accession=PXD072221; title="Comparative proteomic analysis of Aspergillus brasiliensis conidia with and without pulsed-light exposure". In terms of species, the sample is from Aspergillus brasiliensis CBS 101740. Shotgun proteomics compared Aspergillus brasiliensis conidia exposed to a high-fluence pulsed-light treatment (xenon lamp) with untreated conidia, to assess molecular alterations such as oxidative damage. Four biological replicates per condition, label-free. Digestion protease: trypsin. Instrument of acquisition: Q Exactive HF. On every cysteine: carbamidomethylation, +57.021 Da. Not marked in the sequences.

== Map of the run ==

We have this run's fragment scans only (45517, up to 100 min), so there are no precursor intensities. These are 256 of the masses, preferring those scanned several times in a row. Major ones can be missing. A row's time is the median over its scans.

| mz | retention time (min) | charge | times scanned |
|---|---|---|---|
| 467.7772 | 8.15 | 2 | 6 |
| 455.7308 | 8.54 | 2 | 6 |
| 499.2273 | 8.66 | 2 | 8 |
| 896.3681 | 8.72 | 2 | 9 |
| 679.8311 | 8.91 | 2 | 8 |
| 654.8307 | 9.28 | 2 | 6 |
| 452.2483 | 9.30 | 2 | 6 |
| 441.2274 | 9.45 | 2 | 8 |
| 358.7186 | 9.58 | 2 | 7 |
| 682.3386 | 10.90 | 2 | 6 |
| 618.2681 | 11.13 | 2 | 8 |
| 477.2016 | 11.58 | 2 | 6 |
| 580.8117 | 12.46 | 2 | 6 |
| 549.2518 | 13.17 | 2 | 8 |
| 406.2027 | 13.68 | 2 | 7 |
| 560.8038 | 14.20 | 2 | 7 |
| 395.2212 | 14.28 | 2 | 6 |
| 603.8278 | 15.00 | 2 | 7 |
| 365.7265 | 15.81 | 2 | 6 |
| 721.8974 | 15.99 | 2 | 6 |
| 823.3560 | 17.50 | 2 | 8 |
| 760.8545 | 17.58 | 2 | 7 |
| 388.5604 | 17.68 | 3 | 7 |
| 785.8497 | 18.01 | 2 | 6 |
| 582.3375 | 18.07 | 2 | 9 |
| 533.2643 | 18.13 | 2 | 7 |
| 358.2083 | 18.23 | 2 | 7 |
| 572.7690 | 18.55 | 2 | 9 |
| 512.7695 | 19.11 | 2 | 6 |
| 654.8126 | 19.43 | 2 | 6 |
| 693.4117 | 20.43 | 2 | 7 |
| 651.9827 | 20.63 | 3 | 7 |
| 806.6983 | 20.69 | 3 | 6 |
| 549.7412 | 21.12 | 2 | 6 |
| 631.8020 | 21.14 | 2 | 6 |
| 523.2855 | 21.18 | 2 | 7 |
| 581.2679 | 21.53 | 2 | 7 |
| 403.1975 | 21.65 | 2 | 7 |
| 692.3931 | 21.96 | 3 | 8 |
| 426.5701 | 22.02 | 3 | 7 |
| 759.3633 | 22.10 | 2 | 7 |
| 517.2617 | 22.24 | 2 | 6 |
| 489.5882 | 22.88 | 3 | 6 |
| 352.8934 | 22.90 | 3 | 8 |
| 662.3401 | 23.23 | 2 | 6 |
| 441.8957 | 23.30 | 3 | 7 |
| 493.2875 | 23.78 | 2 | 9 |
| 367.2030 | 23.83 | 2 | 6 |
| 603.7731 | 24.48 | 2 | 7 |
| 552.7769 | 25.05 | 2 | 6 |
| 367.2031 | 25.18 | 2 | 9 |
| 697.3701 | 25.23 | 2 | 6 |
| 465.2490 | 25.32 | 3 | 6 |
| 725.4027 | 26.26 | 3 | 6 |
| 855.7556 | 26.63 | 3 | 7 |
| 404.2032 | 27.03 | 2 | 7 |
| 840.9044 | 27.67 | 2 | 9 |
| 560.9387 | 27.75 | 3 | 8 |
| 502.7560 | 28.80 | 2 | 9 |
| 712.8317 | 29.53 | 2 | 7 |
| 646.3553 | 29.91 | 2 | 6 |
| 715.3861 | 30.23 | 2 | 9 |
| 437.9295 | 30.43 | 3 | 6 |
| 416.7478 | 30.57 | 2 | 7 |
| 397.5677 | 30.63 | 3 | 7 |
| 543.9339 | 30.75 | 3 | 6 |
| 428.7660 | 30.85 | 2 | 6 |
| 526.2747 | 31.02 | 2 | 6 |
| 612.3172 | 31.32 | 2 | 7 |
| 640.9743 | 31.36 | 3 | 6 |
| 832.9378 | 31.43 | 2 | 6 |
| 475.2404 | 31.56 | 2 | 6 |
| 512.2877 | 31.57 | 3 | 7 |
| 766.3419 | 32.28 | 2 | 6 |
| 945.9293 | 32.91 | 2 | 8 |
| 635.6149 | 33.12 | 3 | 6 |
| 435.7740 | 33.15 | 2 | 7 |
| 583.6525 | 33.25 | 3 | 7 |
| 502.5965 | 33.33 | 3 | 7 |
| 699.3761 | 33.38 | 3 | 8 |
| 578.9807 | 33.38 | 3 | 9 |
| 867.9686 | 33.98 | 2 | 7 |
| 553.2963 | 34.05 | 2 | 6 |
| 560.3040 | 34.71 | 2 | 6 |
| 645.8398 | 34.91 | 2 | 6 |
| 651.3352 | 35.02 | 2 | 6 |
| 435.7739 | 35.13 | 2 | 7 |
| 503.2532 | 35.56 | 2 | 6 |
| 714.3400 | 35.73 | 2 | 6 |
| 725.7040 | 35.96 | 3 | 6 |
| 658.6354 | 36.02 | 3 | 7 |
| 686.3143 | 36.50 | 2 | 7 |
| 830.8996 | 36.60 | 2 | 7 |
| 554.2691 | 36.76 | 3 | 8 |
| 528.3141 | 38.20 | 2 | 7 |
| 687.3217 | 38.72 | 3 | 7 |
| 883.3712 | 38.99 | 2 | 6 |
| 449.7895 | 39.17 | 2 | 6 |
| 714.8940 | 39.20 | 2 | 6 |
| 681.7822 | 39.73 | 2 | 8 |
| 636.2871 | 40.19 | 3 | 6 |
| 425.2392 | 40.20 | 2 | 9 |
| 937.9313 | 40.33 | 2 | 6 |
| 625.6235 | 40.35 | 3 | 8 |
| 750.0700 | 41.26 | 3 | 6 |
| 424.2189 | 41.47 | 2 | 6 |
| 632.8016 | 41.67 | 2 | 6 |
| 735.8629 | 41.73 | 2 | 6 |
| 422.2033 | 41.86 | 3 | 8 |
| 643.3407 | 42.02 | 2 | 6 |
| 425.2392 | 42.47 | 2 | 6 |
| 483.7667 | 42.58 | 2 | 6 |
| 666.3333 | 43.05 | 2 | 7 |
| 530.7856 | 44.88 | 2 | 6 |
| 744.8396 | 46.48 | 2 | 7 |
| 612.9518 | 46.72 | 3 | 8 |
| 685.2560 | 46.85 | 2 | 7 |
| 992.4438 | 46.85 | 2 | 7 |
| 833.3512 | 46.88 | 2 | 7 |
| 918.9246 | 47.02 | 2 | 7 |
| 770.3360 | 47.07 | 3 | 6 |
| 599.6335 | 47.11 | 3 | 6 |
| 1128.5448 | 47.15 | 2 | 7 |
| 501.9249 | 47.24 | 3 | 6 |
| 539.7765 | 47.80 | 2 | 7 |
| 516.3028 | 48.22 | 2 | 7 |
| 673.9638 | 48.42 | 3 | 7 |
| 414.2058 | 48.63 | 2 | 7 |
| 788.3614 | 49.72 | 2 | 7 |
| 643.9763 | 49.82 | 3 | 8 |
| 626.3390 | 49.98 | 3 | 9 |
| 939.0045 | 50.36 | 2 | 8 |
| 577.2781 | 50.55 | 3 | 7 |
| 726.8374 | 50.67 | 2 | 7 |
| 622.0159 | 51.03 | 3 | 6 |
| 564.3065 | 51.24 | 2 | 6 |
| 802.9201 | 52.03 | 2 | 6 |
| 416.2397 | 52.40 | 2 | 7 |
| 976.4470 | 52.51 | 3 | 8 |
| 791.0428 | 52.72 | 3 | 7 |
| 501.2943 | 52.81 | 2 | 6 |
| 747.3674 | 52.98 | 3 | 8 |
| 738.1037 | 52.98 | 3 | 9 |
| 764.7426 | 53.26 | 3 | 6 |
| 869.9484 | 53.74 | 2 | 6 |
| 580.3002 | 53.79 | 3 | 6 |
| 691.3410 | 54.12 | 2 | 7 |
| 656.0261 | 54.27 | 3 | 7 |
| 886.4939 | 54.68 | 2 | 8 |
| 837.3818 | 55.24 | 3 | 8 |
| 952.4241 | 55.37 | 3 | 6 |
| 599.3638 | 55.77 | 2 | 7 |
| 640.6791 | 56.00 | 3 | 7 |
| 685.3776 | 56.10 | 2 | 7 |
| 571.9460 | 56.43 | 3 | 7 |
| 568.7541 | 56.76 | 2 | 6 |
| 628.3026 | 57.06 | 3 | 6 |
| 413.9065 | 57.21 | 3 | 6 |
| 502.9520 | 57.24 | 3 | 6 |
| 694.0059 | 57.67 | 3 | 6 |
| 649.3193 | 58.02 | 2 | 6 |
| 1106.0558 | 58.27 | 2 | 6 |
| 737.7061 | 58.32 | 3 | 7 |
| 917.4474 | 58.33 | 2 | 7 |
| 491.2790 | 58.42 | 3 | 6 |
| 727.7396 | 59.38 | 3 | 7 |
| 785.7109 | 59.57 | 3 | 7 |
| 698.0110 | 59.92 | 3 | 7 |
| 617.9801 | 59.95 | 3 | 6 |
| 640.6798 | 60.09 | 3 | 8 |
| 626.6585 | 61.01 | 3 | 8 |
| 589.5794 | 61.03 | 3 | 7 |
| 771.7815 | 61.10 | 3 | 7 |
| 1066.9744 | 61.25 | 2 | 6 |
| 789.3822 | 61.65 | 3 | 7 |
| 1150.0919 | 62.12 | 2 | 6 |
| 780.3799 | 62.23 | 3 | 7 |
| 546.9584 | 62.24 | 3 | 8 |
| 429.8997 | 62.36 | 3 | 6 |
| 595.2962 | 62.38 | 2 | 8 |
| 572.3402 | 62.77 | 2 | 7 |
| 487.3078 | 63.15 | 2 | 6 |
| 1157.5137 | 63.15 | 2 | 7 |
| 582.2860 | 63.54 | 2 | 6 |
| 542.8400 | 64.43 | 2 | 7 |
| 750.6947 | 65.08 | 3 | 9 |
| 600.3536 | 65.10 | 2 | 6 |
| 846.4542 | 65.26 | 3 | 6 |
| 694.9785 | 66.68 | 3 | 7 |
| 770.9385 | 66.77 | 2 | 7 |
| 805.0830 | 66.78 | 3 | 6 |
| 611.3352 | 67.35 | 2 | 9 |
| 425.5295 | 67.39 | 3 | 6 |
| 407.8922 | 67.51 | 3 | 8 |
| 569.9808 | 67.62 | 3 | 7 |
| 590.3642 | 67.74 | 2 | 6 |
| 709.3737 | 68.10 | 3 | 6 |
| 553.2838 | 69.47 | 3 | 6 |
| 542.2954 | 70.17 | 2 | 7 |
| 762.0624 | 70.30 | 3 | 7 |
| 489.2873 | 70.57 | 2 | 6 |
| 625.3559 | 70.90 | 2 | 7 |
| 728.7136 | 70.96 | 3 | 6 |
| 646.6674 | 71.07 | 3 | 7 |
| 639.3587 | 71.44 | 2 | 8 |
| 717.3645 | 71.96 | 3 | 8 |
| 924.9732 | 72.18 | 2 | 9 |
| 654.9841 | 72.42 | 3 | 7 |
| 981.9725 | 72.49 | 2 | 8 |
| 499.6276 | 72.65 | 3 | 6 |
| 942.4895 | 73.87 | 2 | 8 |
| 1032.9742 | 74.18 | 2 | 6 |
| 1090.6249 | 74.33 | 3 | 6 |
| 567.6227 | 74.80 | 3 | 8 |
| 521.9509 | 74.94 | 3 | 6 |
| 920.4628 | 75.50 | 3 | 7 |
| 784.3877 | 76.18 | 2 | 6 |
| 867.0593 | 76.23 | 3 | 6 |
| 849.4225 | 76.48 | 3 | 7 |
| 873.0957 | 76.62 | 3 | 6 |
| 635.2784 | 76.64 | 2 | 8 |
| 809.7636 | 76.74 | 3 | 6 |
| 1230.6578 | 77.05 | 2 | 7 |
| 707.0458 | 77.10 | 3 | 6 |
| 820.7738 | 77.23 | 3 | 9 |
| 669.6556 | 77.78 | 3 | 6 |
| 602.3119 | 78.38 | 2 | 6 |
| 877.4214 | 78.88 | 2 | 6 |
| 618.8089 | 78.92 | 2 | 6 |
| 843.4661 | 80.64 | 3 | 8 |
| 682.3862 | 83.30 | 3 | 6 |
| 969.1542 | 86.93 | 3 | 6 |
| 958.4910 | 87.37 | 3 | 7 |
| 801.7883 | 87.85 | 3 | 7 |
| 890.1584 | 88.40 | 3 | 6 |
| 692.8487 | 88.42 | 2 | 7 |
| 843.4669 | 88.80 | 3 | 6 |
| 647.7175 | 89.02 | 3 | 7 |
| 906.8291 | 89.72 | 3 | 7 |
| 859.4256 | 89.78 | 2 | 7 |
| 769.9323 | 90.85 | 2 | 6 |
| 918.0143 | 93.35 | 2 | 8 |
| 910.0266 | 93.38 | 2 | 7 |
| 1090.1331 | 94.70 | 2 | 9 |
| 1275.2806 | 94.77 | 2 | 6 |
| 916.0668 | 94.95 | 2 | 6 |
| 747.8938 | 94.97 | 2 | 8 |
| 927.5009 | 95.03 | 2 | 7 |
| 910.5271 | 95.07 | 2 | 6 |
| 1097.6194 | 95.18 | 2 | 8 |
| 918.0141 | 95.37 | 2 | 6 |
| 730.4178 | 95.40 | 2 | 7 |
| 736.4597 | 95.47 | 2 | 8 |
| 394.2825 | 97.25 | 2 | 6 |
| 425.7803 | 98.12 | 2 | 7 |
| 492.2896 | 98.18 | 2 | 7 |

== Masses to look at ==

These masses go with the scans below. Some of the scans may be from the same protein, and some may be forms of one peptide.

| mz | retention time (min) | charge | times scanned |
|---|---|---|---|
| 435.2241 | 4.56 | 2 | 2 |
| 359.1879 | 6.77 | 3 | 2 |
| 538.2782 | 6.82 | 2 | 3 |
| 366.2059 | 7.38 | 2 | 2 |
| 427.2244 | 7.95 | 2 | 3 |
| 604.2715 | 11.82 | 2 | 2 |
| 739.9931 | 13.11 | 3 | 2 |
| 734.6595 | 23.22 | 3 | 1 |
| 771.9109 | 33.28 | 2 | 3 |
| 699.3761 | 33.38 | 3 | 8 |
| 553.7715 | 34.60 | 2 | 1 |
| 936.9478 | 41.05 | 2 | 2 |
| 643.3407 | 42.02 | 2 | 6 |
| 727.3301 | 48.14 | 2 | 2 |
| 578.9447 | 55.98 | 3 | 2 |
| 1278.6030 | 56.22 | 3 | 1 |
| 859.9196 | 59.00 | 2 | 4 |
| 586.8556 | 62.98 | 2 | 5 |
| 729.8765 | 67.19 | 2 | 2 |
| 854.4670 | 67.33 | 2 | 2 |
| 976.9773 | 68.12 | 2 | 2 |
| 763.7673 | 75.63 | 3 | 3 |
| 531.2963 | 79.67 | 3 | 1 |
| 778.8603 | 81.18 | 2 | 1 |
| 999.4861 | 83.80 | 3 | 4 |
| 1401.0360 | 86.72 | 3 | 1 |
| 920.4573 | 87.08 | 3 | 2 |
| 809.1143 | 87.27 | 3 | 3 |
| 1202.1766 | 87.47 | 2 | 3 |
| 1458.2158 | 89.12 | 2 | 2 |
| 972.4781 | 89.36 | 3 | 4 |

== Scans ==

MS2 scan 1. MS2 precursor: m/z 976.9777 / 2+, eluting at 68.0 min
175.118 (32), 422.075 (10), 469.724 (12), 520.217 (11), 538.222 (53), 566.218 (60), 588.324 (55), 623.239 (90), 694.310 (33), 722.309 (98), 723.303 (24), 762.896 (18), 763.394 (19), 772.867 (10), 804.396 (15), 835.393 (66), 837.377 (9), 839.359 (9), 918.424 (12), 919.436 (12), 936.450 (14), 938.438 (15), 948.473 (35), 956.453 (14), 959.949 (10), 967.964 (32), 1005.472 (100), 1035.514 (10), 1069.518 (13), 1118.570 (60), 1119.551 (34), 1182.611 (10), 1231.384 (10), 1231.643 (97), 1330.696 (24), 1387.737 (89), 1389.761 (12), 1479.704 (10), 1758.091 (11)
Annotated peaks: [(1005.472, "y_8"), (722.309, "b_7"), (1231.643, "y_10"), (623.239, "b_6"), (1387.737, "y_12"), (835.393, "b_8"), (566.218, "b_5"), (588.324, "y_4"), (538.222, "a_5"), (948.473, "b_9"), (694.310, "a_7"), (175.118, "y_1"), (967.964, "parent-H2O++"), (1330.696, "y_11"), (763.394, "y_13++ 13C"), (762.896, "y_13++"), (804.396, "y_6"), (1035.514, "b_10")]
Sequence: (pyro)-QTTDHGVLISNTDNWLR
Estimated confidence: high, 99%
Source protein: Catalase (ASPBRDRAFT_130627, A0A1L9UD77)

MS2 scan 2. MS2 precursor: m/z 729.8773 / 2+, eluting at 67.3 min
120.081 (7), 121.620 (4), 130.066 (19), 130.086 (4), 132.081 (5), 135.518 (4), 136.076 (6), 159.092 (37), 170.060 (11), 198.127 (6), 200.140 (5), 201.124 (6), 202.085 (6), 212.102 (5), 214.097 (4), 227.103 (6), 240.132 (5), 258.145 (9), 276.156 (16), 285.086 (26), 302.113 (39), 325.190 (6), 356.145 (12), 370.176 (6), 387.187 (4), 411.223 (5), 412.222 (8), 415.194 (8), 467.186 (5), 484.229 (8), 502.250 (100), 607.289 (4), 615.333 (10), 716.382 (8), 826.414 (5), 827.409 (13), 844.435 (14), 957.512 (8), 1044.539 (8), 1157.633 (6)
Annotated peaks: [(502.250, "y_4"), (302.113, "b_2"), (159.092, "immonium W"), (276.156, "y_2"), (844.435, "b_7"), (827.409, "b_7-NH3"), (356.145, "internal-PEE"), (615.333, "y_5"), (258.145, "y_2-H2O"), (1044.539, "y_9"), (415.194, "b_3"), (716.382, "y_6"), (957.512, "b_8"), (227.103, "internal-PE"), (201.124, "internal-LS"), (1157.633, "y_10"), (826.414, "b_7-H2O"), (387.187, "y_3-H2O"), (130.086, "y_1-NH3")]
Sequence: WDLSIQTIPEEK
Estimated confidence: high, 99%
Source protein: Catalase (ASPBRDRAFT_130627, A0A1L9UD77)

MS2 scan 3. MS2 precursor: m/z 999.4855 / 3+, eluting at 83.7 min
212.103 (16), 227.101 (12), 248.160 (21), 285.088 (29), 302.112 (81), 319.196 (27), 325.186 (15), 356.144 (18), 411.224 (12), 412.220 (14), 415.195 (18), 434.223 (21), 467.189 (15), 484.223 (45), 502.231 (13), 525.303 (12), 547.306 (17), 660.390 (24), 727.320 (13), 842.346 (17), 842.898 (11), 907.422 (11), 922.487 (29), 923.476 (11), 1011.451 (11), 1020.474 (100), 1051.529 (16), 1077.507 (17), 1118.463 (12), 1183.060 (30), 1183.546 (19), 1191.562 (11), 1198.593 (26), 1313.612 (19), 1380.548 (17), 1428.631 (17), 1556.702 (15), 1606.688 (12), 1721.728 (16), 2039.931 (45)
Against scan 2, the neutral mass is about 1537.69 Da heavier. The peaks in common include scan 2's b_2 and b_3. Shifted by that mass: scan 2's y_4 to 2039.931 (y_17 here).
Annotated peaks: [(1020.474, "y_17++"), (302.112, "b_2"), (2039.931, "y_17"), (1183.060, "y_20-NH3++"), (922.487, "y_8"), (319.196, "y_3"), (1198.593, "y_10"), (660.390, "y_6"), (434.223, "y_4"), (248.160, "y_2"), (1313.612, "y_11"), (356.144, "internal-PEE"), (415.195, "b_3"), (547.306, "y_5"), (1428.631, "y_12"), (1051.529, "y_9"), (1556.702, "y_13"), (502.231, "b_4"), (727.320, "internal-PEEKQD"), (227.101, "internal-PE"), (1191.562, "y_20++"), (907.422, "y_15++"), (842.898, "y_14++")]
Sequence: WDLSIQTIPEEKQDDFEFDILDATK
Estimated confidence: high, 99%
Source protein: Catalase (ASPBRDRAFT_130627, A0A1L9UD77)

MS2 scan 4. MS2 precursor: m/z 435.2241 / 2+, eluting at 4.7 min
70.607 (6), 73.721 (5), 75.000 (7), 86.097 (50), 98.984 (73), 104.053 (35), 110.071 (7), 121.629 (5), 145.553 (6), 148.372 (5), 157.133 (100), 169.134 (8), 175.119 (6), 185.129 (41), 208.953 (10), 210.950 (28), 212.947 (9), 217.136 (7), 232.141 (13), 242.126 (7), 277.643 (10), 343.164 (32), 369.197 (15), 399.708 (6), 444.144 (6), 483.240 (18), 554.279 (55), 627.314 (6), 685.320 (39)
Annotated peaks: [(157.133, "a_2"), (554.279, "y_5"), (86.097, "immonium L/I"), (185.129, "b_2"), (685.320, "y_6"), (104.053, "immonium M"), (343.164, "y_6++"), (483.240, "y_4"), (369.197, "y_3"), (232.141, "y_2"), (277.643, "y_5++"), (242.126, "y_4++"), (110.071, "immonium H"), (175.119, "y_1"), (399.708, "y_7++")]
Sequence: ALMANHGR
Estimated confidence: high, 99%
Source protein: Catalase (ASPBRDRAFT_130627, A0A1L9UD77)

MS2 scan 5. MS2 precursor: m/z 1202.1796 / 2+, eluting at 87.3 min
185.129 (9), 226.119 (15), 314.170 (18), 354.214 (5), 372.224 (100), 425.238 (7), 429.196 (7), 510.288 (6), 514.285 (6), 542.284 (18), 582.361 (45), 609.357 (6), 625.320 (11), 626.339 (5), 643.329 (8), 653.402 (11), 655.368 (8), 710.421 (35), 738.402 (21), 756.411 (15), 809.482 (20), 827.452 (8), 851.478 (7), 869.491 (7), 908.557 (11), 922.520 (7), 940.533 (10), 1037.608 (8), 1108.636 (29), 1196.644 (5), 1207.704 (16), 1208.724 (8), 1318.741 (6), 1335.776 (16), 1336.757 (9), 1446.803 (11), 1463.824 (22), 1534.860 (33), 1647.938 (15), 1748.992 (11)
Annotated peaks: [(372.224, "y_3"), (582.361, "y_5"), (710.421, "y_7"), (1534.860, "y_15"), (1108.636, "y_11"), (1463.824, "y_14"), (738.402, "b_7-H2O"), (809.482, "y_8"), (314.170, "b_3"), (542.284, "b_5"), (1207.704, "y_12"), (1335.776, "y_13"), (1647.938, "y_16"), (756.411, "b_7"), (226.119, "internal-PQ"), (1748.992, "y_17"), (908.557, "y_9"), (653.402, "y_6"), (1446.803, "y_14-NH3"), (940.533, "b_9"), (185.129, "b_2"), (1037.608, "y_10"), (655.368, "b_6"), (851.478, "b_8-H2O"), (922.520, "b_9-H2O"), (869.491, "b_8"), (429.196, "internal-AEID"), (1318.741, "y_13-NH3"), (514.285, "a_5"), (1196.644, "b_11"), (354.214, "y_3-H2O")]
Sequence: LAEIDLTLAQQVAEVVGAPIPQK
Estimated confidence: high, 99%
Source protein: Catalase (ASPBRDRAFT_130627, A0A1L9UD77)

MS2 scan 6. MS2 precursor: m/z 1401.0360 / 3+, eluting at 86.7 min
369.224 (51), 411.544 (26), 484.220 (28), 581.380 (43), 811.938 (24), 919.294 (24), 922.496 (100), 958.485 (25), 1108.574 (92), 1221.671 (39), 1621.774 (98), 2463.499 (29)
Annotated peaks: [(922.496, "y_8"), (1621.774, "y_27++"), (1108.574, "y_9"), (369.224, "y_3"), (581.380, "y_5"), (1221.671, "y_10"), (484.220, "b_4-H2O")]
Sequence: WDLSIQTIPEEKQDDFEFDILDATKIWPEDLVPPR at M+2
Estimated confidence: low, 45%
Lower-ranked matches: WDLSIQ(deam)TIPEEKQDDFEFDILDATKIWPEDLVPPR at M+1 [very low, 15%]
A deamidated peptide is hard to tell from a heavier isotope of the unmodified one.
Source protein: Catalase (ASPBRDRAFT_130627, A0A1L9UD77), if the peptide is right

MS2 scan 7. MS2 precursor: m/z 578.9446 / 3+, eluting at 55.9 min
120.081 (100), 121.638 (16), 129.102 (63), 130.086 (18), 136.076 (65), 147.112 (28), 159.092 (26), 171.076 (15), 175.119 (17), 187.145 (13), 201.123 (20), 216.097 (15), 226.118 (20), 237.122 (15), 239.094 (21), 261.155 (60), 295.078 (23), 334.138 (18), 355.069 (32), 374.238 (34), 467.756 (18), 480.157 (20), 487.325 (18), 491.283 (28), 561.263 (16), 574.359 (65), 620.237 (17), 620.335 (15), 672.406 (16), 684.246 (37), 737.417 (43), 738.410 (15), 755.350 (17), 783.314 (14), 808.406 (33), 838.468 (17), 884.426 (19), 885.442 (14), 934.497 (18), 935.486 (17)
Annotated peaks: [(120.081, "immonium F"), (574.359, "y_5"), (136.076, "immonium Y"), (129.102, "y_1-H2O"), (261.155, "y_2"), (737.417, "y_6"), (684.246, "b_6"), (374.238, "y_3"), (147.112, "y_1"), (295.078, "b_2"), (480.157, "b_4"), (201.123, "internal-SL"), (487.325, "y_4"), (467.756, "y_8-H2O++"), (130.086, "y_1-NH3"), (934.497, "y_8-H2O"), (935.486, "y_8-NH3"), (838.468, "y_7"), (216.097, "internal-NT"), (783.314, "b_7")]
Sequence: M(ox)M(ox)QGFGVNTYSLINK
Estimated confidence: high, 99%
Source protein: Catalase (ASPBRDRAFT_130627, A0A1L9UD77)

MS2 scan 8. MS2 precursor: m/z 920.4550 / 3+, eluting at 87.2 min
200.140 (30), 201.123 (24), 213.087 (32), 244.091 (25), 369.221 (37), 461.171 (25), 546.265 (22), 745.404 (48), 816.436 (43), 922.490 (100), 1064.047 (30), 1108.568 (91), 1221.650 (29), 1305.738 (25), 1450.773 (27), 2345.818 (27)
Annotated peaks: [(922.490, "y_8"), (1108.568, "y_9"), (369.221, "y_3"), (1221.650, "y_10"), (244.091, "b_2")]
Sequence: QDDFEFDILDATKIWPEDLVPPR
Estimated confidence: low, 60%
Source protein: Catalase (ASPBRDRAFT_130627, A0A1L9UD77), if the peptide is right

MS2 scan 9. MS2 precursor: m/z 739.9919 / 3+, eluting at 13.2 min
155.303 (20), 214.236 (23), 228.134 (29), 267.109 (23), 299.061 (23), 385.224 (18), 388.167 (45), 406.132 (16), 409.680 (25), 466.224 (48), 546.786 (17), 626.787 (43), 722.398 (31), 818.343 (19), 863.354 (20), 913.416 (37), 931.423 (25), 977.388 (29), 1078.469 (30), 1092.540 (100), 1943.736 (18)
Annotated peaks: [(466.224, "b_8++"), (913.416, "b_8-H2O"), (977.388, "y_8"), (931.423, "b_8"), (409.680, "b_7++"), (267.109, "b_2"), (863.354, "y_7"), (818.343, "b_7")]
Sequence: EHHSQAQLFYNSM(ox)SEHEK
Estimated confidence: fairly high, 90%
Source protein: Catalase (ASPBRDRAFT_130627, A0A1L9UD77)

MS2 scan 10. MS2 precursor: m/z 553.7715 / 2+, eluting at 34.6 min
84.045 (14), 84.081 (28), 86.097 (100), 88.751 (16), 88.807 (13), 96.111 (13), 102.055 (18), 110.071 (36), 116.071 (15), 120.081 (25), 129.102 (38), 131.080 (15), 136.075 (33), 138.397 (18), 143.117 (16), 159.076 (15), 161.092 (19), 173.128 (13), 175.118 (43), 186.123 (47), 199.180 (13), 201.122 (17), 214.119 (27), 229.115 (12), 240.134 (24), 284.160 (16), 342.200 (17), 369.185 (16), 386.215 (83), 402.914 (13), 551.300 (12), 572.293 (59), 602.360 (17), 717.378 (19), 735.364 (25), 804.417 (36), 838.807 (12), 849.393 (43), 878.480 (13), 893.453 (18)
Annotated peaks: [(386.215, "y_3"), (572.293, "y_4"), (849.393, "y_6"), (175.118, "y_1"), (136.075, "immonium Y"), (735.364, "y_5"), (240.134, "b_3-H2O"), (369.185, "y_3-NH3"), (131.080, "a_2"), (159.076, "b_2")]
Sequence: GTVNYWPNR
Estimated confidence: high, 99%
Source protein: Catalase (ASPBRDRAFT_130627, A0A1L9UD77)

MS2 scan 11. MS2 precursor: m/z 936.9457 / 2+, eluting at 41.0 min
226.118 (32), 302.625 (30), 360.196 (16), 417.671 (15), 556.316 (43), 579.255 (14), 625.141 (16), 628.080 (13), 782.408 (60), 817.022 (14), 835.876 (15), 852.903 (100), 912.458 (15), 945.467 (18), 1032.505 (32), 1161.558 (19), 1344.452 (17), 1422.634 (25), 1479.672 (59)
Annotated peaks: [(852.903, "y_16++"), (782.408, "y_7"), (1479.672, "y_14"), (556.316, "y_5"), (226.118, "internal-PQ"), (1032.505, "y_9"), (1422.634, "y_13"), (1161.558, "y_10"), (945.467, "y_8"), (360.196, "y_3")]
Sequence: PAPQGGGFESYPEPVQGR
Estimated confidence: fairly high, 90%
Source protein: Catalase (ASPBRDRAFT_130627, A0A1L9UD77)

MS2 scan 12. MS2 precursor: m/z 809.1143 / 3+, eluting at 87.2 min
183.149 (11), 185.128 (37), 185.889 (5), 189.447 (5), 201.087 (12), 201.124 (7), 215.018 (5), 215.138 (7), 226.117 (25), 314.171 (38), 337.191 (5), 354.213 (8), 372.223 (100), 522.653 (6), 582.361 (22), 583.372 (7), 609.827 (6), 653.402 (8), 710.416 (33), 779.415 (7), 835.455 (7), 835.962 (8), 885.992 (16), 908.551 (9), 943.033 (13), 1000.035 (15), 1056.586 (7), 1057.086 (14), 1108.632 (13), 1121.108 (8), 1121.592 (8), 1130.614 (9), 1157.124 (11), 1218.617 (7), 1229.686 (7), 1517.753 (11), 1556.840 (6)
Compared with scan 5, this peptide measures about 21.98 Da heavier. Recurring here: scan 5's b_2, b_3, y_3, y_5, y_6, y_7 and y_9. Moved by the same mass: that scan's y_11 to 1130.614, y_12 to 1229.686, y_15 to 1556.840.
Annotated peaks: [(372.223, "y_3"), (314.171, "b_3"), (185.128, "b_2"), (710.416, "y_7"), (226.117, "internal-PQ"), (582.361, "y_5"), (885.992, "y_17++"), (1000.035, "y_19++"), (1057.086, "y_20++ 13C"), (201.087, "internal-AE"), (1130.614, "y_11"), (908.551, "y_9"), (835.962, "y_16++ 13C"), (1121.108, "y_21++"), (354.213, "y_3-H2O"), (653.402, "y_6"), (1056.586, "y_20++"), (1229.686, "y_12"), (835.455, "y_16++"), (215.138, "internal-LT"), (1556.840, "y_15")]
Sequence: LAEIDLTLAQQVAEVVGAPIPQK, carrying a sodium ion in place of a proton (+21.982 Da) at an undetermined site
Estimated confidence: fairly high, 90%
Source protein: Catalase (ASPBRDRAFT_130627, A0A1L9UD77)

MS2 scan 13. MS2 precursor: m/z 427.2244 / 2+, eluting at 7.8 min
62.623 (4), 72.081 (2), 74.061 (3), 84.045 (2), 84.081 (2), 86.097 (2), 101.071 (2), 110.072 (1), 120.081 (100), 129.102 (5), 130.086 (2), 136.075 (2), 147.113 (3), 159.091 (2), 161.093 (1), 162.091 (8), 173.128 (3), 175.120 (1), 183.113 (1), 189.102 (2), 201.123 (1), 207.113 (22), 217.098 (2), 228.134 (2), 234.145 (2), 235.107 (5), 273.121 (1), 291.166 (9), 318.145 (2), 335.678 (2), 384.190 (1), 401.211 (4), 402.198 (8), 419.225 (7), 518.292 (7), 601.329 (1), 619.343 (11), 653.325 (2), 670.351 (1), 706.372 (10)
Annotated peaks: [(120.081, "immonium F"), (207.113, "a_2"), (619.343, "y_6"), (706.372, "y_7"), (291.166, "y_3"), (402.198, "y_4-NH3"), (419.225, "y_4"), (518.292, "y_5"), (129.102, "y_1-H2O"), (235.107, "b_2"), (401.211, "y_4-H2O"), (173.128, "internal-TV-CO"), (147.113, "y_1"), (74.061, "immonium T"), (84.045, "immonium Q-NH3"), (318.145, "b_3-H2O"), (228.134, "internal-VQ"), (72.081, "immonium V"), (84.081, "immonium K-NH3"), (217.098, "b_2-H2O"), (101.071, "immonium Q"), (130.086, "y_1-NH3"), (234.145, "y_2"), (183.113, "internal-TV-H2O"), (273.121, "internal-QGS"), (201.123, "internal-TV"), (601.329, "y_6-H2O")]
Sequence: FSTVQGSK
Estimated confidence: high, 99%
Source protein: Catalase (ASPBRDRAFT_130627, A0A1L9UD77)

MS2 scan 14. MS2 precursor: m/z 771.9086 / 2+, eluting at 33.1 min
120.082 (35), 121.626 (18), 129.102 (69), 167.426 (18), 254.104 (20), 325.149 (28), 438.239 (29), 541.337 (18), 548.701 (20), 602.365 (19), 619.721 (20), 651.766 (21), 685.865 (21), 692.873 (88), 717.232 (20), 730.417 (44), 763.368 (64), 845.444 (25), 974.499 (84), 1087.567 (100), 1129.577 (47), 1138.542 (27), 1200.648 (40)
Annotated peaks: [(1087.567, "y_9"), (692.873, "y_12++"), (974.499, "y_8"), (129.102, "y_1-H2O"), (730.417, "y_6"), (1200.648, "y_10"), (438.239, "b_5-H2O"), (325.149, "b_4-H2O"), (845.444, "y_7"), (602.365, "y_5")]
Sequence: TGPSLLEDQVAREK
Estimated confidence: high, 99%
Source protein: Catalase (ASPBRDRAFT_130627, A0A1L9UD77)

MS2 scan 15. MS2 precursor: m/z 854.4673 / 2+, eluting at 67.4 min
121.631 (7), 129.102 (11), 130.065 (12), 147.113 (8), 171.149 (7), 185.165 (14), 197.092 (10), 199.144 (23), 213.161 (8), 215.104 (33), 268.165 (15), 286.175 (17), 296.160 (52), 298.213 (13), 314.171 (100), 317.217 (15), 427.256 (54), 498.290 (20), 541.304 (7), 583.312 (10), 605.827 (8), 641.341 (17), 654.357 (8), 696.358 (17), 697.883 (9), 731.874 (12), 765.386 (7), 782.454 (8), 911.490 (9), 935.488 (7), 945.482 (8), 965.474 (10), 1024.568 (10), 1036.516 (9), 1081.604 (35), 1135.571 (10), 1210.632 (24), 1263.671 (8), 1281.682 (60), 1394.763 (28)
Annotated peaks: [(314.171, "b_3"), (1281.682, "y_12"), (427.256, "b_4"), (296.160, "b_3-H2O"), (1081.604, "y_10"), (215.104, "b_2"), (1394.763, "y_13"), (1210.632, "y_11"), (498.290, "b_5"), (286.175, "a_3"), (641.341, "y_12++"), (696.358, "b_13++"), (317.217, "y_3"), (185.165, "internal-VI-CO"), (731.874, "b_14++"), (129.102, "y_1-H2O"), (1024.568, "y_9"), (583.312, "y_5"), (197.092, "b_2-H2O"), (697.883, "y_13++"), (911.490, "y_8"), (654.357, "y_6"), (782.454, "y_7"), (213.161, "internal-VI"), (1263.671, "y_12-H2O"), (147.113, "y_1"), (605.827, "y_11++"), (541.304, "y_10++")]
Sequence: (ac)-ATVIAEGLEKAHEAVK
Estimated confidence: high, 99%
Source protein: Catalase (ASPBRDRAFT_130627, A0A1L9UD77)

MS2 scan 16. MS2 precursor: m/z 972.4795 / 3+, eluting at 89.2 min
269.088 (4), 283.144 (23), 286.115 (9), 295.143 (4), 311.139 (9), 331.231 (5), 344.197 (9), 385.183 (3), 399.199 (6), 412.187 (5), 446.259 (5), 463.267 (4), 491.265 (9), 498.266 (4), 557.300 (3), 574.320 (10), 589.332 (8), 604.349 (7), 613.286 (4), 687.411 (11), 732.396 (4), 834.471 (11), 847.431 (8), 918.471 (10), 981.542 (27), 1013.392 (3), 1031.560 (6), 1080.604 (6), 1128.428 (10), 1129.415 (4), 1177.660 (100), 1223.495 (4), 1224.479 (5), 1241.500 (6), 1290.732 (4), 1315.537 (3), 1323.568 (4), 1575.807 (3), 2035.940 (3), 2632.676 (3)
Annotated peaks: [(1177.660, "y_10"), (981.542, "y_8"), (283.144, "a_2"), (687.411, "y_6"), (834.471, "y_7"), (1128.428, "b_9"), (574.320, "y_5"), (311.139, "b_2"), (344.197, "internal-PVF"), (286.115, "internal-GNN"), (491.265, "y_8++"), (589.332, "y_10++"), (604.349, "internal-PVFFI"), (1241.500, "b_10"), (1080.604, "y_9"), (399.199, "internal-GNNI"), (1224.479, "b_10-NH3"), (446.259, "y_4"), (331.231, "y_3"), (412.187, "b_3"), (1290.732, "y_11"), (1223.495, "b_10-H2O"), (1323.568, "b_11-NH3"), (295.143, "internal-FF"), (557.300, "y_5-NH3"), (1013.392, "b_8"), (385.183, "internal-VGNN")]
Sequence: FYTDEGNWDLVGNNIPVFFIQDAIK
Estimated confidence: high, 99%
Source protein: Catalase (ASPBRDRAFT_130627, A0A1L9UD77)

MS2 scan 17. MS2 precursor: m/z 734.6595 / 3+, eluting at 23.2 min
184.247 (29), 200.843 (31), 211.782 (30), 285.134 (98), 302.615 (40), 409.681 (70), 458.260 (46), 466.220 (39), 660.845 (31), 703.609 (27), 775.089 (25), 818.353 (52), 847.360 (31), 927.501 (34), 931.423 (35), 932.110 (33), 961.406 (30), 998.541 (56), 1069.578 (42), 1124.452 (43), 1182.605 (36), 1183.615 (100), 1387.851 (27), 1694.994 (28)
Against scan 9, the neutral mass is about 16.00 Da lighter. The peaks in common include that scan's b_7, b_7++, b_8 and b_8++. Moved by the same mass: that scan's y_7 to 847.360, y_8 to 961.406.
Annotated peaks: [(409.681, "b_7++"), (818.353, "b_7"), (1124.452, "y_9"), (466.220, "b_8++"), (931.423, "b_8"), (847.360, "y_7"), (961.406, "y_8")]
Sequence: EHHSQAQLFYNSMSEHEK
Estimated confidence: fairly high, 90%
Source protein: Catalase (ASPBRDRAFT_130627, A0A1L9UD77)

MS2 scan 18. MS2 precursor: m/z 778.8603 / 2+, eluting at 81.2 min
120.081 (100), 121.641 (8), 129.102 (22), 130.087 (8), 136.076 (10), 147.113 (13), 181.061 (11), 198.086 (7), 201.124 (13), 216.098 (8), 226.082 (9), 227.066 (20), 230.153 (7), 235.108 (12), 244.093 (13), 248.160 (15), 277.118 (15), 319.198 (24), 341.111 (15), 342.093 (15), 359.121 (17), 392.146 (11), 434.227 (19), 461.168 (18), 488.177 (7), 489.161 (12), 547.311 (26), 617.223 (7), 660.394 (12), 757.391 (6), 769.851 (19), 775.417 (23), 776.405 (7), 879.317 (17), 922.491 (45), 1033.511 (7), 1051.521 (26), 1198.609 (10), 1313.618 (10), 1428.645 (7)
Against scan 3, the neutral mass is about 1439.73 Da lighter. Shared peaks include that scan's y_4, y_5, y_6, y_8, y_9, y_10, y_11 and y_12.
Annotated peaks: [(120.081, "immonium F"), (922.491, "y_8"), (1051.521, "y_9"), (547.311, "y_5"), (319.198, "y_3"), (775.417, "y_7"), (129.102, "y_1-H2O"), (227.066, "b_2-NH3"), (434.227, "y_4"), (769.851, "parent-H2O++"), (879.317, "b_7-H2O"), (359.121, "b_3"), (341.111, "b_3-H2O"), (248.160, "y_2"), (277.118, "internal-FE"), (342.093, "b_3-NH3"), (147.113, "y_1"), (244.093, "b_2"), (489.161, "b_4-NH3"), (660.394, "y_6"), (392.146, "internal-DFE"), (1198.609, "y_10"), (1313.618, "y_11"), (226.082, "b_2-H2O"), (216.098, "a_2"), (130.087, "y_1-NH3"), (617.223, "b_5-H2O"), (1033.511, "y_9-H2O"), (1428.645, "y_12"), (488.177, "b_4-H2O"), (230.153, "y_2-H2O")]
Sequence: QDDFEFDILDATK
Estimated confidence: high, 99%
Source protein: Catalase (ASPBRDRAFT_130627, A0A1L9UD77)

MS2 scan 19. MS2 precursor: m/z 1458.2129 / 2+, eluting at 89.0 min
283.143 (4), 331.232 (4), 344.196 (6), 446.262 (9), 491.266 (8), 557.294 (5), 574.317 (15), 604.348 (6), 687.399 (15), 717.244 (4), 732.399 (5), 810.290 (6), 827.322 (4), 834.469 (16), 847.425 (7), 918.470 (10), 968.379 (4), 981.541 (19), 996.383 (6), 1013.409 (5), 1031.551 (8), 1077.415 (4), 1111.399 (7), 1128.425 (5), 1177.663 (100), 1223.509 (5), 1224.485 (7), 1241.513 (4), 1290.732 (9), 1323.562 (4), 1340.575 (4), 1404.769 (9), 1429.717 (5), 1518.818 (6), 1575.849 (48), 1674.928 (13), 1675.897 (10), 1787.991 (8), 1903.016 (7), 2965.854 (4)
Same neutral mass as scan 16, in a different charge state and at about the same time. The peaks in common include scan 16's y_3, y_4, y_5, y_6, y_7, y_8, y_10 and y_11.
Annotated peaks: [(1177.663, "y_10"), (1575.849, "y_14"), (981.541, "y_8"), (834.469, "y_7"), (687.399, "y_6"), (574.317, "y_5"), (1674.928, "y_15"), (1404.769, "y_12"), (1290.732, "y_11"), (446.262, "y_4"), (491.266, "internal-PVFF"), (1787.991, "y_16"), (1111.399, "b_9-NH3"), (1903.016, "y_17"), (1224.485, "b_10-NH3"), (1518.818, "y_13"), (810.290, "b_7-NH3"), (996.383, "b_8-NH3"), (604.348, "internal-PVFFI"), (344.196, "internal-PVF"), (1013.409, "b_8"), (1128.425, "b_9"), (1223.509, "b_10-H2O"), (557.294, "y_5-NH3"), (331.232, "y_3"), (283.143, "a_2"), (1340.575, "b_11"), (827.322, "b_7"), (1241.513, "b_10"), (1323.562, "b_11-NH3")]
Sequence: FYTDEGNWDLVGNNIPVFFIQDAIK
Estimated confidence: high, 99%
Source protein: Catalase (ASPBRDRAFT_130627, A0A1L9UD77)

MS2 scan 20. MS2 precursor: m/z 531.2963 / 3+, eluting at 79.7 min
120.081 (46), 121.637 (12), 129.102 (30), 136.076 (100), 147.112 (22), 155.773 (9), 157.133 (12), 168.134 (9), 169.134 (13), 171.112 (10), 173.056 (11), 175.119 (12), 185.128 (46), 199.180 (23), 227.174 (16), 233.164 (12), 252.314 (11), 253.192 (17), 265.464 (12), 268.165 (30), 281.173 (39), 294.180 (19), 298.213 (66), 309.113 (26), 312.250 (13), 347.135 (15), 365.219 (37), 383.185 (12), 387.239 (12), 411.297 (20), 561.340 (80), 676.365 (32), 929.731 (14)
Annotated peaks: [(136.076, "immonium Y"), (561.340, "y_5"), (298.213, "b_3"), (185.128, "b_2"), (120.081, "immonium F"), (281.173, "y_5++"), (365.219, "y_3"), (676.365, "y_6"), (268.165, "internal-PVA"), (129.102, "y_1-H2O"), (199.180, "internal-II-CO"), (147.112, "y_1"), (411.297, "b_4"), (294.180, "y_2"), (227.174, "internal-II"), (157.133, "a_2"), (173.056, "internal-GD"), (171.112, "internal-IG")]
Sequence: IAIIIGDGYDPVAFK
Estimated confidence: high, 99%
Source protein: Catalase (ASPBRDRAFT_130627, A0A1L9UD77)

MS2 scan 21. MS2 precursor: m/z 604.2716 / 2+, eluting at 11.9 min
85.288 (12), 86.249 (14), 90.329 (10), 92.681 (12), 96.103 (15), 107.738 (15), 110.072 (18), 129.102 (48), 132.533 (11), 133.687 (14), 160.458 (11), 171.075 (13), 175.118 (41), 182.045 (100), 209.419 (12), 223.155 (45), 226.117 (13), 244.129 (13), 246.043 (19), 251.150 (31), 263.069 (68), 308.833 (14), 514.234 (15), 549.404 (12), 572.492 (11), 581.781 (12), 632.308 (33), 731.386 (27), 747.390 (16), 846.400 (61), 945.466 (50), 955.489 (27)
Annotated peaks: [(263.069, "b_2"), (846.400, "y_7"), (945.466, "y_8"), (175.118, "y_1"), (632.308, "y_5"), (731.386, "y_6"), (514.234, "y_4-NH3")]
Sequence: DM(ox)VDVTNNQR
Estimated confidence: high, 99%
Source protein: Catalase (ASPBRDRAFT_130627, A0A1L9UD77)

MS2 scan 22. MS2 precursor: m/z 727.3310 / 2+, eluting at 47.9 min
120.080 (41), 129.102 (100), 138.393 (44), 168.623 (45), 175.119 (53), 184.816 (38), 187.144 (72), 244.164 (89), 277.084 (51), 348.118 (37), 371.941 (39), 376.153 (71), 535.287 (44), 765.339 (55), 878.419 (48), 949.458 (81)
Annotated peaks: [(129.102, "y_1-H2O"), (244.164, "y_2"), (949.458, "y_9"), (376.153, "b_3"), (765.339, "y_7"), (277.084, "internal-M(ox)E"), (878.419, "y_8"), (535.287, "y_5"), (348.118, "internal-M(ox)EA")]
Sequence: DLM(ox)EAIDN(deam)GAYPK
Estimated confidence: high, 98%
Source protein: Catalase (ASPBRDRAFT_130627, A0A1L9UD77)

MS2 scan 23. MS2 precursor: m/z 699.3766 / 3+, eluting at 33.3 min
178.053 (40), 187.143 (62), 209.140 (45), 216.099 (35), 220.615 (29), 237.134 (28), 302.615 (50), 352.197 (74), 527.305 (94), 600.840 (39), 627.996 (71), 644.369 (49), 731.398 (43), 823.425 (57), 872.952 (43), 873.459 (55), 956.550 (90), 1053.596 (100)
Annotated peaks: [(1053.596, "y_10"), (527.305, "y_10++"), (956.550, "y_9"), (352.197, "b_3"), (627.996, "y_17+++"), (187.143, "a_2"), (823.425, "y_15++"), (873.459, "b_16-H2O++"), (644.369, "y_6"), (209.140, "internal-HV-CO"), (731.398, "y_7"), (872.952, "y_16++"), (600.840, "y_11++"), (216.099, "internal-SQ"), (237.134, "internal-HV")]
Sequence: TIHVSQTEFPPKSPTIASR
Estimated confidence: fairly high, 90%
Source protein: Catalase (ASPBRDRAFT_130627, A0A1L9UD77)

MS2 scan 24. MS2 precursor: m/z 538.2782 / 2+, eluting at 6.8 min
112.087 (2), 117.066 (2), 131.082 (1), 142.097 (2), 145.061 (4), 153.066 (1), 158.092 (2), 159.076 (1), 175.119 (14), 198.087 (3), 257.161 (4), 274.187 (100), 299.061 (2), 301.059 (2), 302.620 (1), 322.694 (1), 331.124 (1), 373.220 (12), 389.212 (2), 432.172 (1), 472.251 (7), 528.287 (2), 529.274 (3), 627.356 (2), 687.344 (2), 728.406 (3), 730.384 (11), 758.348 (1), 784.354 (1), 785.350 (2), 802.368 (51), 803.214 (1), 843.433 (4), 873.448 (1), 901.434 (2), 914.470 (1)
Annotated peaks: [(274.187, "y_2"), (802.368, "b_8"), (175.119, "y_1"), (373.220, "y_6++"), (472.251, "internal-DTVR"), (145.061, "b_2"), (843.433, "y_7-NH3"), (257.161, "y_2-NH3"), (198.087, "b_3-H2O"), (728.406, "y_6-NH3"), (529.274, "parent-H2O++"), (117.066, "a_2"), (687.344, "b_7"), (627.356, "y_5-NH3"), (528.287, "y_4-NH3"), (112.087, "immonium R-NH3"), (901.434, "b_9"), (389.212, "y_3"), (158.092, "y_1-NH3"), (784.354, "b_8-H2O"), (159.076, "internal-SA"), (914.470, "y_8-NH3"), (331.124, "b_4"), (322.694, "y_5++"), (131.082, "internal-SA-CO"), (432.172, "b_5")]
Sequence: GSADTVRDVR
Estimated confidence: high, 99%
Source protein: Catalase (ASPBRDRAFT_130627, A0A1L9UD77)

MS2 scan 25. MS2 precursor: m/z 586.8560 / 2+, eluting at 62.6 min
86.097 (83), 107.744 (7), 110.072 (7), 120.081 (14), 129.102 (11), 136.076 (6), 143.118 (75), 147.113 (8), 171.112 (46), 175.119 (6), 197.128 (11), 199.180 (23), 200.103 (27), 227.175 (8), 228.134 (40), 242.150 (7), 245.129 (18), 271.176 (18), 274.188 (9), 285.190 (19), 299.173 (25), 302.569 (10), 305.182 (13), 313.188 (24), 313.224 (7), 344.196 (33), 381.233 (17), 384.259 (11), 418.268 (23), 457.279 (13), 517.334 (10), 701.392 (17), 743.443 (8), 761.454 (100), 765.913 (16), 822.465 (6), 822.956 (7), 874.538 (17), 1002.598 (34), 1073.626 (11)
Annotated peaks: [(761.454, "y_7"), (86.097, "immonium L/I"), (143.118, "a_2"), (171.112, "b_2"), (228.134, "b_3"), (1002.598, "y_10"), (344.196, "internal-PFV"), (200.103, "internal-AGA"), (299.173, "b_4"), (313.188, "internal-AGAL"), (418.268, "y_4"), (271.176, "a_4"), (245.129, "internal-PF"), (381.233, "y_7++"), (874.538, "y_8"), (120.081, "immonium F"), (457.279, "internal-LPFV"), (305.182, "y_3"), (129.102, "y_1-H2O"), (1073.626, "y_11"), (517.334, "y_5"), (743.443, "y_7-H2O"), (147.113, "y_1"), (242.150, "internal-GAL")]
Sequence: VAGALPFVIGTK
Estimated confidence: high, 99%
Source protein: Catalase (ASPBRDRAFT_130627, A0A1L9UD77)

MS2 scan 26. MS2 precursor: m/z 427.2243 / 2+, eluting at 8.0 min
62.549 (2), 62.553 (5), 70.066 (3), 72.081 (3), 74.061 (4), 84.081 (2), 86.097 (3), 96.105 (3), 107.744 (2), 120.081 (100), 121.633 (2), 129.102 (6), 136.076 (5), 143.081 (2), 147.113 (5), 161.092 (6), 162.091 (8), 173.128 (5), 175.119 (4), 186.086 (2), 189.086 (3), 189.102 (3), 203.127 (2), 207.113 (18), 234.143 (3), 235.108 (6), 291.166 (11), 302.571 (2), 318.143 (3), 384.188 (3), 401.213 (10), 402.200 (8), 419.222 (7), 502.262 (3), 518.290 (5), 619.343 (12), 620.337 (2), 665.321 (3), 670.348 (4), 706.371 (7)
Same precursor as scan 13 and at about the same time. Shared peaks include that scan's b_2, y_1, y_2, y_3, y_4, y_5, y_6 and y_7.
Annotated peaks: [(120.081, "immonium F"), (207.113, "a_2"), (619.343, "y_6"), (291.166, "y_3"), (401.213, "y_4-H2O"), (402.200, "y_4-NH3"), (706.371, "y_7"), (419.222, "y_4"), (129.102, "y_1-H2O"), (235.108, "b_2"), (161.092, "internal-ST-CO"), (518.290, "y_5"), (147.113, "y_1"), (74.061, "immonium T"), (72.081, "immonium V"), (189.086, "internal-ST"), (318.143, "b_3-H2O"), (234.143, "y_2"), (84.081, "immonium K-NH3"), (186.086, "internal-QG")]
Sequence: FSTVQGSK
Estimated confidence: high, 99%
Source protein: Catalase (ASPBRDRAFT_130627, A0A1L9UD77)

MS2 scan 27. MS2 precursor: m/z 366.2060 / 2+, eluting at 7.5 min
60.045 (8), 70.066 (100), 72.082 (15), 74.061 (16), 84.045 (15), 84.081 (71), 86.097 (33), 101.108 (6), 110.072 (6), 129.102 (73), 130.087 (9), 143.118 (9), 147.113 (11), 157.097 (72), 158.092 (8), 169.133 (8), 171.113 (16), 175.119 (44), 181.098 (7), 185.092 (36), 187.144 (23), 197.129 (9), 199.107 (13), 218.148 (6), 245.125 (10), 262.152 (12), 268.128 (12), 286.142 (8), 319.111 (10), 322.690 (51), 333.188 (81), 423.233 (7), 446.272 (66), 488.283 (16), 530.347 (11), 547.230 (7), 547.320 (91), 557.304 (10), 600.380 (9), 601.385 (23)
Annotated peaks: [(70.066, "immonium P"), (547.320, "y_5"), (333.188, "y_3"), (157.097, "a_2"), (446.272, "y_4"), (322.690, "y_6++"), (175.119, "y_1"), (185.092, "b_2"), (86.097, "immonium L/I"), (171.113, "internal-PT-CO"), (74.061, "immonium T"), (199.107, "internal-PT"), (262.152, "y_2"), (268.128, "b_3-H2O"), (245.125, "y_2-NH3"), (60.045, "a_1"), (286.142, "b_3"), (158.092, "y_1-NH3"), (181.098, "internal-PT-H2O")]
Sequence: SPTIASR
Estimated confidence: high, 99%
Source protein: Catalase (ASPBRDRAFT_130627, A0A1L9UD77)

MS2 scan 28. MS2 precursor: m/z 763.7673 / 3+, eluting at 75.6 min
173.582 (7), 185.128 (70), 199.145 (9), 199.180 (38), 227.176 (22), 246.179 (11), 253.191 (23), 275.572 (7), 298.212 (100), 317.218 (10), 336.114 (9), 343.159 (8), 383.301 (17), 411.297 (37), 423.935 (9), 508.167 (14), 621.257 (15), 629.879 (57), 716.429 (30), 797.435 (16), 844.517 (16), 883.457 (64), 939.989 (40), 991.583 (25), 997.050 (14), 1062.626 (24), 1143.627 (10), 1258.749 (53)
Relative to scan 20, this peptide measures about 697.41 Da heavier. Recurring here: that scan's b_2, b_3 and b_4. Moved by the same mass, divided by the ion's charge: that scan's y_1 to 844.517 (y_8 here), y_2 to 991.583 (y_9 here), y_3 to 1062.626 (y_10 here), y_5 to 1258.749 (y_12 here), y_5++ to 629.879 (y_12++ here).
Annotated peaks: [(298.212, "b_3"), (185.128, "b_2"), (883.457, "y_17++"), (629.879, "y_12++"), (1258.749, "y_12"), (939.989, "y_18++"), (199.180, "internal-II-CO"), (411.297, "b_4"), (716.429, "y_7"), (991.583, "y_9"), (1062.626, "y_10"), (227.176, "internal-II"), (383.301, "a_4"), (797.435, "y_15++"), (844.517, "y_8"), (246.179, "y_2"), (317.218, "y_3"), (343.159, "internal-IGDG")]
Sequence: IAIIIGDGYDPVAFKGIQTAVK
Estimated confidence: high, 99%
Source protein: Catalase (ASPBRDRAFT_130627, A0A1L9UD77)

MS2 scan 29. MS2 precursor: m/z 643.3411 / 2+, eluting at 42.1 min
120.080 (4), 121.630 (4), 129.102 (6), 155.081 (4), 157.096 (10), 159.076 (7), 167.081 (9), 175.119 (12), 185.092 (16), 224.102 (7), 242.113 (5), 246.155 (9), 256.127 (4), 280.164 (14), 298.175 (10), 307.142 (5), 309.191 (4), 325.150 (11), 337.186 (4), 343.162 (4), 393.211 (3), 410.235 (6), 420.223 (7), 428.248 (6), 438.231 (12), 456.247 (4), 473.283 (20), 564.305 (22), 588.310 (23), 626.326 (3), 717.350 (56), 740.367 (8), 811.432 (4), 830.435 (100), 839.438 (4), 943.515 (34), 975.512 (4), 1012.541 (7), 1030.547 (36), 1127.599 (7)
Compared with scan 14, this peptide measures about 257.13 Da lighter. Moved by the same mass: scan 14's y_6 to 473.283 (y_4 here), y_7 to 588.310 (y_5 here), y_8 to 717.350 (y_6 here), y_9 to 830.435 (y_7 here), y_10 to 943.515 (y_8 here).
Annotated peaks: [(830.435, "y_7"), (717.350, "y_6"), (1030.547, "y_9"), (943.515, "y_8"), (588.310, "y_5"), (564.305, "y_10++"), (473.283, "y_4"), (185.092, "internal-PS"), (280.164, "internal-PSL-H2O"), (175.119, "y_1"), (438.231, "b_5-H2O"), (325.150, "b_4-H2O"), (157.096, "internal-PS-CO"), (298.175, "internal-PSL"), (167.081, "internal-PS-H2O"), (246.155, "y_2"), (159.076, "b_2"), (1127.599, "y_10"), (1012.541, "y_9-H2O"), (224.102, "internal-GPS-H2O"), (428.248, "a_5"), (242.113, "internal-GPS"), (343.162, "b_4"), (456.247, "b_5"), (256.127, "b_3"), (155.081, "internal-GP")]
Sequence: TGPSLLEDQVAR
Estimated confidence: high, 99%
Source protein: Catalase (ASPBRDRAFT_130627, A0A1L9UD77)

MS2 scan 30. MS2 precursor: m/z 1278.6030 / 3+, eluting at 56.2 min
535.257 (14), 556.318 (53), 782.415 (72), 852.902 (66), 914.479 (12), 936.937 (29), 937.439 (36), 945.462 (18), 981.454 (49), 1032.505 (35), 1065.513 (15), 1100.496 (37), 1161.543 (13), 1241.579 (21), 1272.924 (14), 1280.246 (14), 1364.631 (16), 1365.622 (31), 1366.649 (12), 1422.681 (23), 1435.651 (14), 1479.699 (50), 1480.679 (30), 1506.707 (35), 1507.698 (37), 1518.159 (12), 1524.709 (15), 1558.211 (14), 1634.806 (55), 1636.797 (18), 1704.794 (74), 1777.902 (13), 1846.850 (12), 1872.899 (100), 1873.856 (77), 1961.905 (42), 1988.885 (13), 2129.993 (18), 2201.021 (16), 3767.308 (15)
Relative to scan 11, this peptide measures about 1960.91 Da heavier. The peaks in common include that scan's y_5, y_7, y_8, y_9, y_10, y_14 and y_16++.
Annotated peaks: [(1872.899, "y_18"), (1704.794, "y_16"), (782.415, "y_7"), (852.902, "y_16++"), (1634.806, "b_14"), (556.318, "y_5"), (1479.699, "y_14"), (981.454, "b_17++"), (1961.905, "b_17"), (1100.496, "y_21++"), (1507.698, "b_13 13C"), (937.439, "y_18++ 13C"), (1032.505, "y_9"), (1506.707, "b_13"), (1365.622, "y_12"), (936.937, "y_18++"), (1422.681, "y_13"), (2129.993, "b_19"), (945.462, "y_8"), (1364.631, "b_11"), (1065.513, "b_19++"), (1435.651, "b_12"), (1272.924, "parent-NH3+++"), (535.257, "b_5"), (1161.543, "y_10"), (1518.159, "b_28-NH3++"), (1846.850, "b_16")]
Sequence: GTVNYWPNRFEAAKPDDPAPQGGGFESYPEPVQGR
Estimated confidence: fairly high, 90%
Source protein: Catalase (ASPBRDRAFT_130627, A0A1L9UD77)

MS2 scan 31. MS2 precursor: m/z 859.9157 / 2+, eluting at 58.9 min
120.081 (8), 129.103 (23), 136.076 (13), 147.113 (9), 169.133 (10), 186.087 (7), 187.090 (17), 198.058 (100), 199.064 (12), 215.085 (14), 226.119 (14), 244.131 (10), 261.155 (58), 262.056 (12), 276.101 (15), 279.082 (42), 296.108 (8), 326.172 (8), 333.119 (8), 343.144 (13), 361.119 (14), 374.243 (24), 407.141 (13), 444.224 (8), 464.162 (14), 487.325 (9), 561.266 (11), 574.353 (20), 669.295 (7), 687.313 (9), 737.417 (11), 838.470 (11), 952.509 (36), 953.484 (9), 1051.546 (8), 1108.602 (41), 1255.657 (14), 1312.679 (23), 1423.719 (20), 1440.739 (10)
Relative to scan 7, the neutral mass is about 16.00 Da lighter. Shared peaks include that scan's y_1, y_2, y_3, y_4, y_5, y_6 and y_7. Moved by the same mass: that scan's b_2 to 279.082, b_4 to 464.162.
Annotated peaks: [(261.155, "y_2"), (279.082, "b_2"), (1108.602, "y_10"), (952.509, "y_8"), (374.243, "y_3"), (129.103, "y_1-H2O"), (1312.679, "y_12"), (574.353, "y_5"), (1423.719, "y_13-NH3"), (276.101, "internal-M(ox)Q"), (1255.657, "y_11"), (464.162, "b_4"), (215.085, "b_2-CH4SO"), (136.076, "immonium Y"), (343.144, "b_3-CH4SO"), (407.141, "b_3"), (737.417, "y_6"), (838.470, "y_7"), (244.131, "y_2-NH3"), (1440.739, "y_13"), (147.113, "y_1"), (487.325, "y_4"), (120.081, "immonium F"), (186.087, "internal-QG")]
Sequence: MM(ox)QGFGVNTYSLINK
Estimated confidence: medium, 75%
Lower-ranked matches: M(ox)MQGFGVNTYSLINK [very low, 25%]
These differ only in where the modification sits.
Source protein: Catalase (ASPBRDRAFT_130627, A0A1L9UD77)

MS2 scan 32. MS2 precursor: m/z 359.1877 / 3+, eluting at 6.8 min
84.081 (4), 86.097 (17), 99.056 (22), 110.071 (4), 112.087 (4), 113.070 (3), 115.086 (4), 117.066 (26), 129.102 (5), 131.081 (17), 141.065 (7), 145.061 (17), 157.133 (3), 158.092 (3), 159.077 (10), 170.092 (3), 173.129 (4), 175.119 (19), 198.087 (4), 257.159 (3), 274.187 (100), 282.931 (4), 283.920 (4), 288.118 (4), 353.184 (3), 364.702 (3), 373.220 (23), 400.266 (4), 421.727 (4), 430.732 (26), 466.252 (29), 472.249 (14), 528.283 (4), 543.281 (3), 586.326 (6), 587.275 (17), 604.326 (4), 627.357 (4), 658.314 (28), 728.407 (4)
Same neutral mass as scan 24, at another charge and at about the same time. Shared peaks include scan 24's b_2, y_1, y_2 and y_6++.
Annotated peaks: [(274.187, "y_2"), (466.252, "y_8++"), (117.066, "a_2"), (430.732, "y_7++"), (373.220, "y_6++"), (175.119, "y_1"), (131.081, "internal-SA-CO"), (145.061, "b_2"), (472.249, "internal-DTVR"), (159.077, "internal-SA"), (141.065, "internal-SA-H2O"), (421.727, "y_7-H2O++"), (112.087, "immonium R-NH3"), (627.357, "y_5-NH3"), (288.118, "internal-ADT"), (198.087, "b_3-H2O"), (728.407, "y_6-NH3"), (158.092, "y_1-NH3"), (364.702, "y_6-NH3++"), (257.159, "y_2-NH3"), (353.184, "parent-H2O+++")]
Sequence: GSADTVRDVR
Estimated confidence: high, 99%
Source protein: Catalase (ASPBRDRAFT_130627, A0A1L9UD77)

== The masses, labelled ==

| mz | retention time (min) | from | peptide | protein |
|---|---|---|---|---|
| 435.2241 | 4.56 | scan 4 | ALMANHGR | Catalase (A0A1L9UD77) |
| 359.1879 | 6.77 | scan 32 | GSADTVRDVR | Catalase (A0A1L9UD77) |
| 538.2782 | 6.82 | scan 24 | GSADTVRDVR | Catalase (A0A1L9UD77) |
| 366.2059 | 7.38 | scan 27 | SPTIASR | Catalase (A0A1L9UD77) |
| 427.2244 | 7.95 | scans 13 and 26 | FSTVQGSK | Catalase (A0A1L9UD77) |
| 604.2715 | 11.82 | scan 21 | DM(ox)VDVTNNQR | Catalase (A0A1L9UD77) |
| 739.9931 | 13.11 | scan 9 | EHHSQAQLFYNSM(ox)SEHEK | Catalase (A0A1L9UD77) |
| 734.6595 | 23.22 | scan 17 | EHHSQAQLFYNSMSEHEK | Catalase (A0A1L9UD77) |
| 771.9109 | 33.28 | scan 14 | TGPSLLEDQVAREK | Catalase (A0A1L9UD77) |
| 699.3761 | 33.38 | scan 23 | TIHVSQTEFPPKSPTIASR | Catalase (A0A1L9UD77) |
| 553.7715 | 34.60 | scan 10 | GTVNYWPNR | Catalase (A0A1L9UD77) |
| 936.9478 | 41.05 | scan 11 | PAPQGGGFESYPEPVQGR | Catalase (A0A1L9UD77) |
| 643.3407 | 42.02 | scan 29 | TGPSLLEDQVAR | Catalase (A0A1L9UD77) |
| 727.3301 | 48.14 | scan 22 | DLM(ox)EAIDN(deam)GAYPK | Catalase (A0A1L9UD77) |
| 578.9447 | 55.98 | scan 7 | M(ox)M(ox)QGFGVNTYSLINK | Catalase (A0A1L9UD77) |
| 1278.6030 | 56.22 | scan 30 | GTVNYWPNRFEAAKPDDPAPQGGGFESYPEPVQGR | Catalase (A0A1L9UD77) |
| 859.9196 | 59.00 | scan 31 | MM(ox)QGFGVNTYSLINK (site uncertain) | Catalase (A0A1L9UD77) |
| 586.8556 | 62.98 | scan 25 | VAGALPFVIGTK | Catalase (A0A1L9UD77) |
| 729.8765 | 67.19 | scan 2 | WDLSIQTIPEEK | Catalase (A0A1L9UD77) |
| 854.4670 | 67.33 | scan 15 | (ac)-ATVIAEGLEKAHEAVK | Catalase (A0A1L9UD77) |
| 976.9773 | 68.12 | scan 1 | (pyro)-QTTDHGVLISNTDNWLR | Catalase (A0A1L9UD77) |
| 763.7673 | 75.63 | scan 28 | IAIIIGDGYDPVAFKGIQTAVK | Catalase (A0A1L9UD77) |
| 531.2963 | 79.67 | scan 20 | IAIIIGDGYDPVAFK | Catalase (A0A1L9UD77) |
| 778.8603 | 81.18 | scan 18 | QDDFEFDILDATK | Catalase (A0A1L9UD77) |
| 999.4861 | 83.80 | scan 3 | WDLSIQTIPEEKQDDFEFDILDATK | Catalase (A0A1L9UD77) |
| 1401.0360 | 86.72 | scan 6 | WDLSIQTIPEEKQDDFEFDILDATKIWPEDLVPPR at M+2 (only a guess) | Catalase (A0A1L9UD77), if the peptide is right |
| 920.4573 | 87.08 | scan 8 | QDDFEFDILDATKIWPEDLVPPR (uncertain) | Catalase (A0A1L9UD77), if the peptide is right |
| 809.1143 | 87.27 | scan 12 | LAEIDLTLAQQVAEVVGAPIPQK, carrying a sodium ion in place of a proton (+21.982 Da) at an undetermined site | Catalase (A0A1L9UD77) |
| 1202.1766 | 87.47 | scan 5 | LAEIDLTLAQQVAEVVGAPIPQK | Catalase (A0A1L9UD77) |
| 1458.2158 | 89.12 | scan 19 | FYTDEGNWDLVGNNIPVFFIQDAIK | Catalase (A0A1L9UD77) |
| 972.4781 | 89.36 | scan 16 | FYTDEGNWDLVGNNIPVFFIQDAIK | Catalase (A0A1L9UD77) |

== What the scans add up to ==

- Scans 1, 2, 3, 4, 5, 7, 9, 10, 11, 12, 13, 14, 15, 16, 17, 18, 19, 20, 21, 22, 23, 24, 25, 26, 27, 28, 29, 30, 31 and 32: 24 peptides of Catalase (ASPBRDRAFT_130627, A0A1L9UD77). These scans cover residues 2-17, 32-58, 65-78, 131-148, 154-178, 233-247, 286-323, 420-454, 465-482, 510-540, 542-560 and 562-595 of its 748 residues. Scans 6 and 8 may belong here too.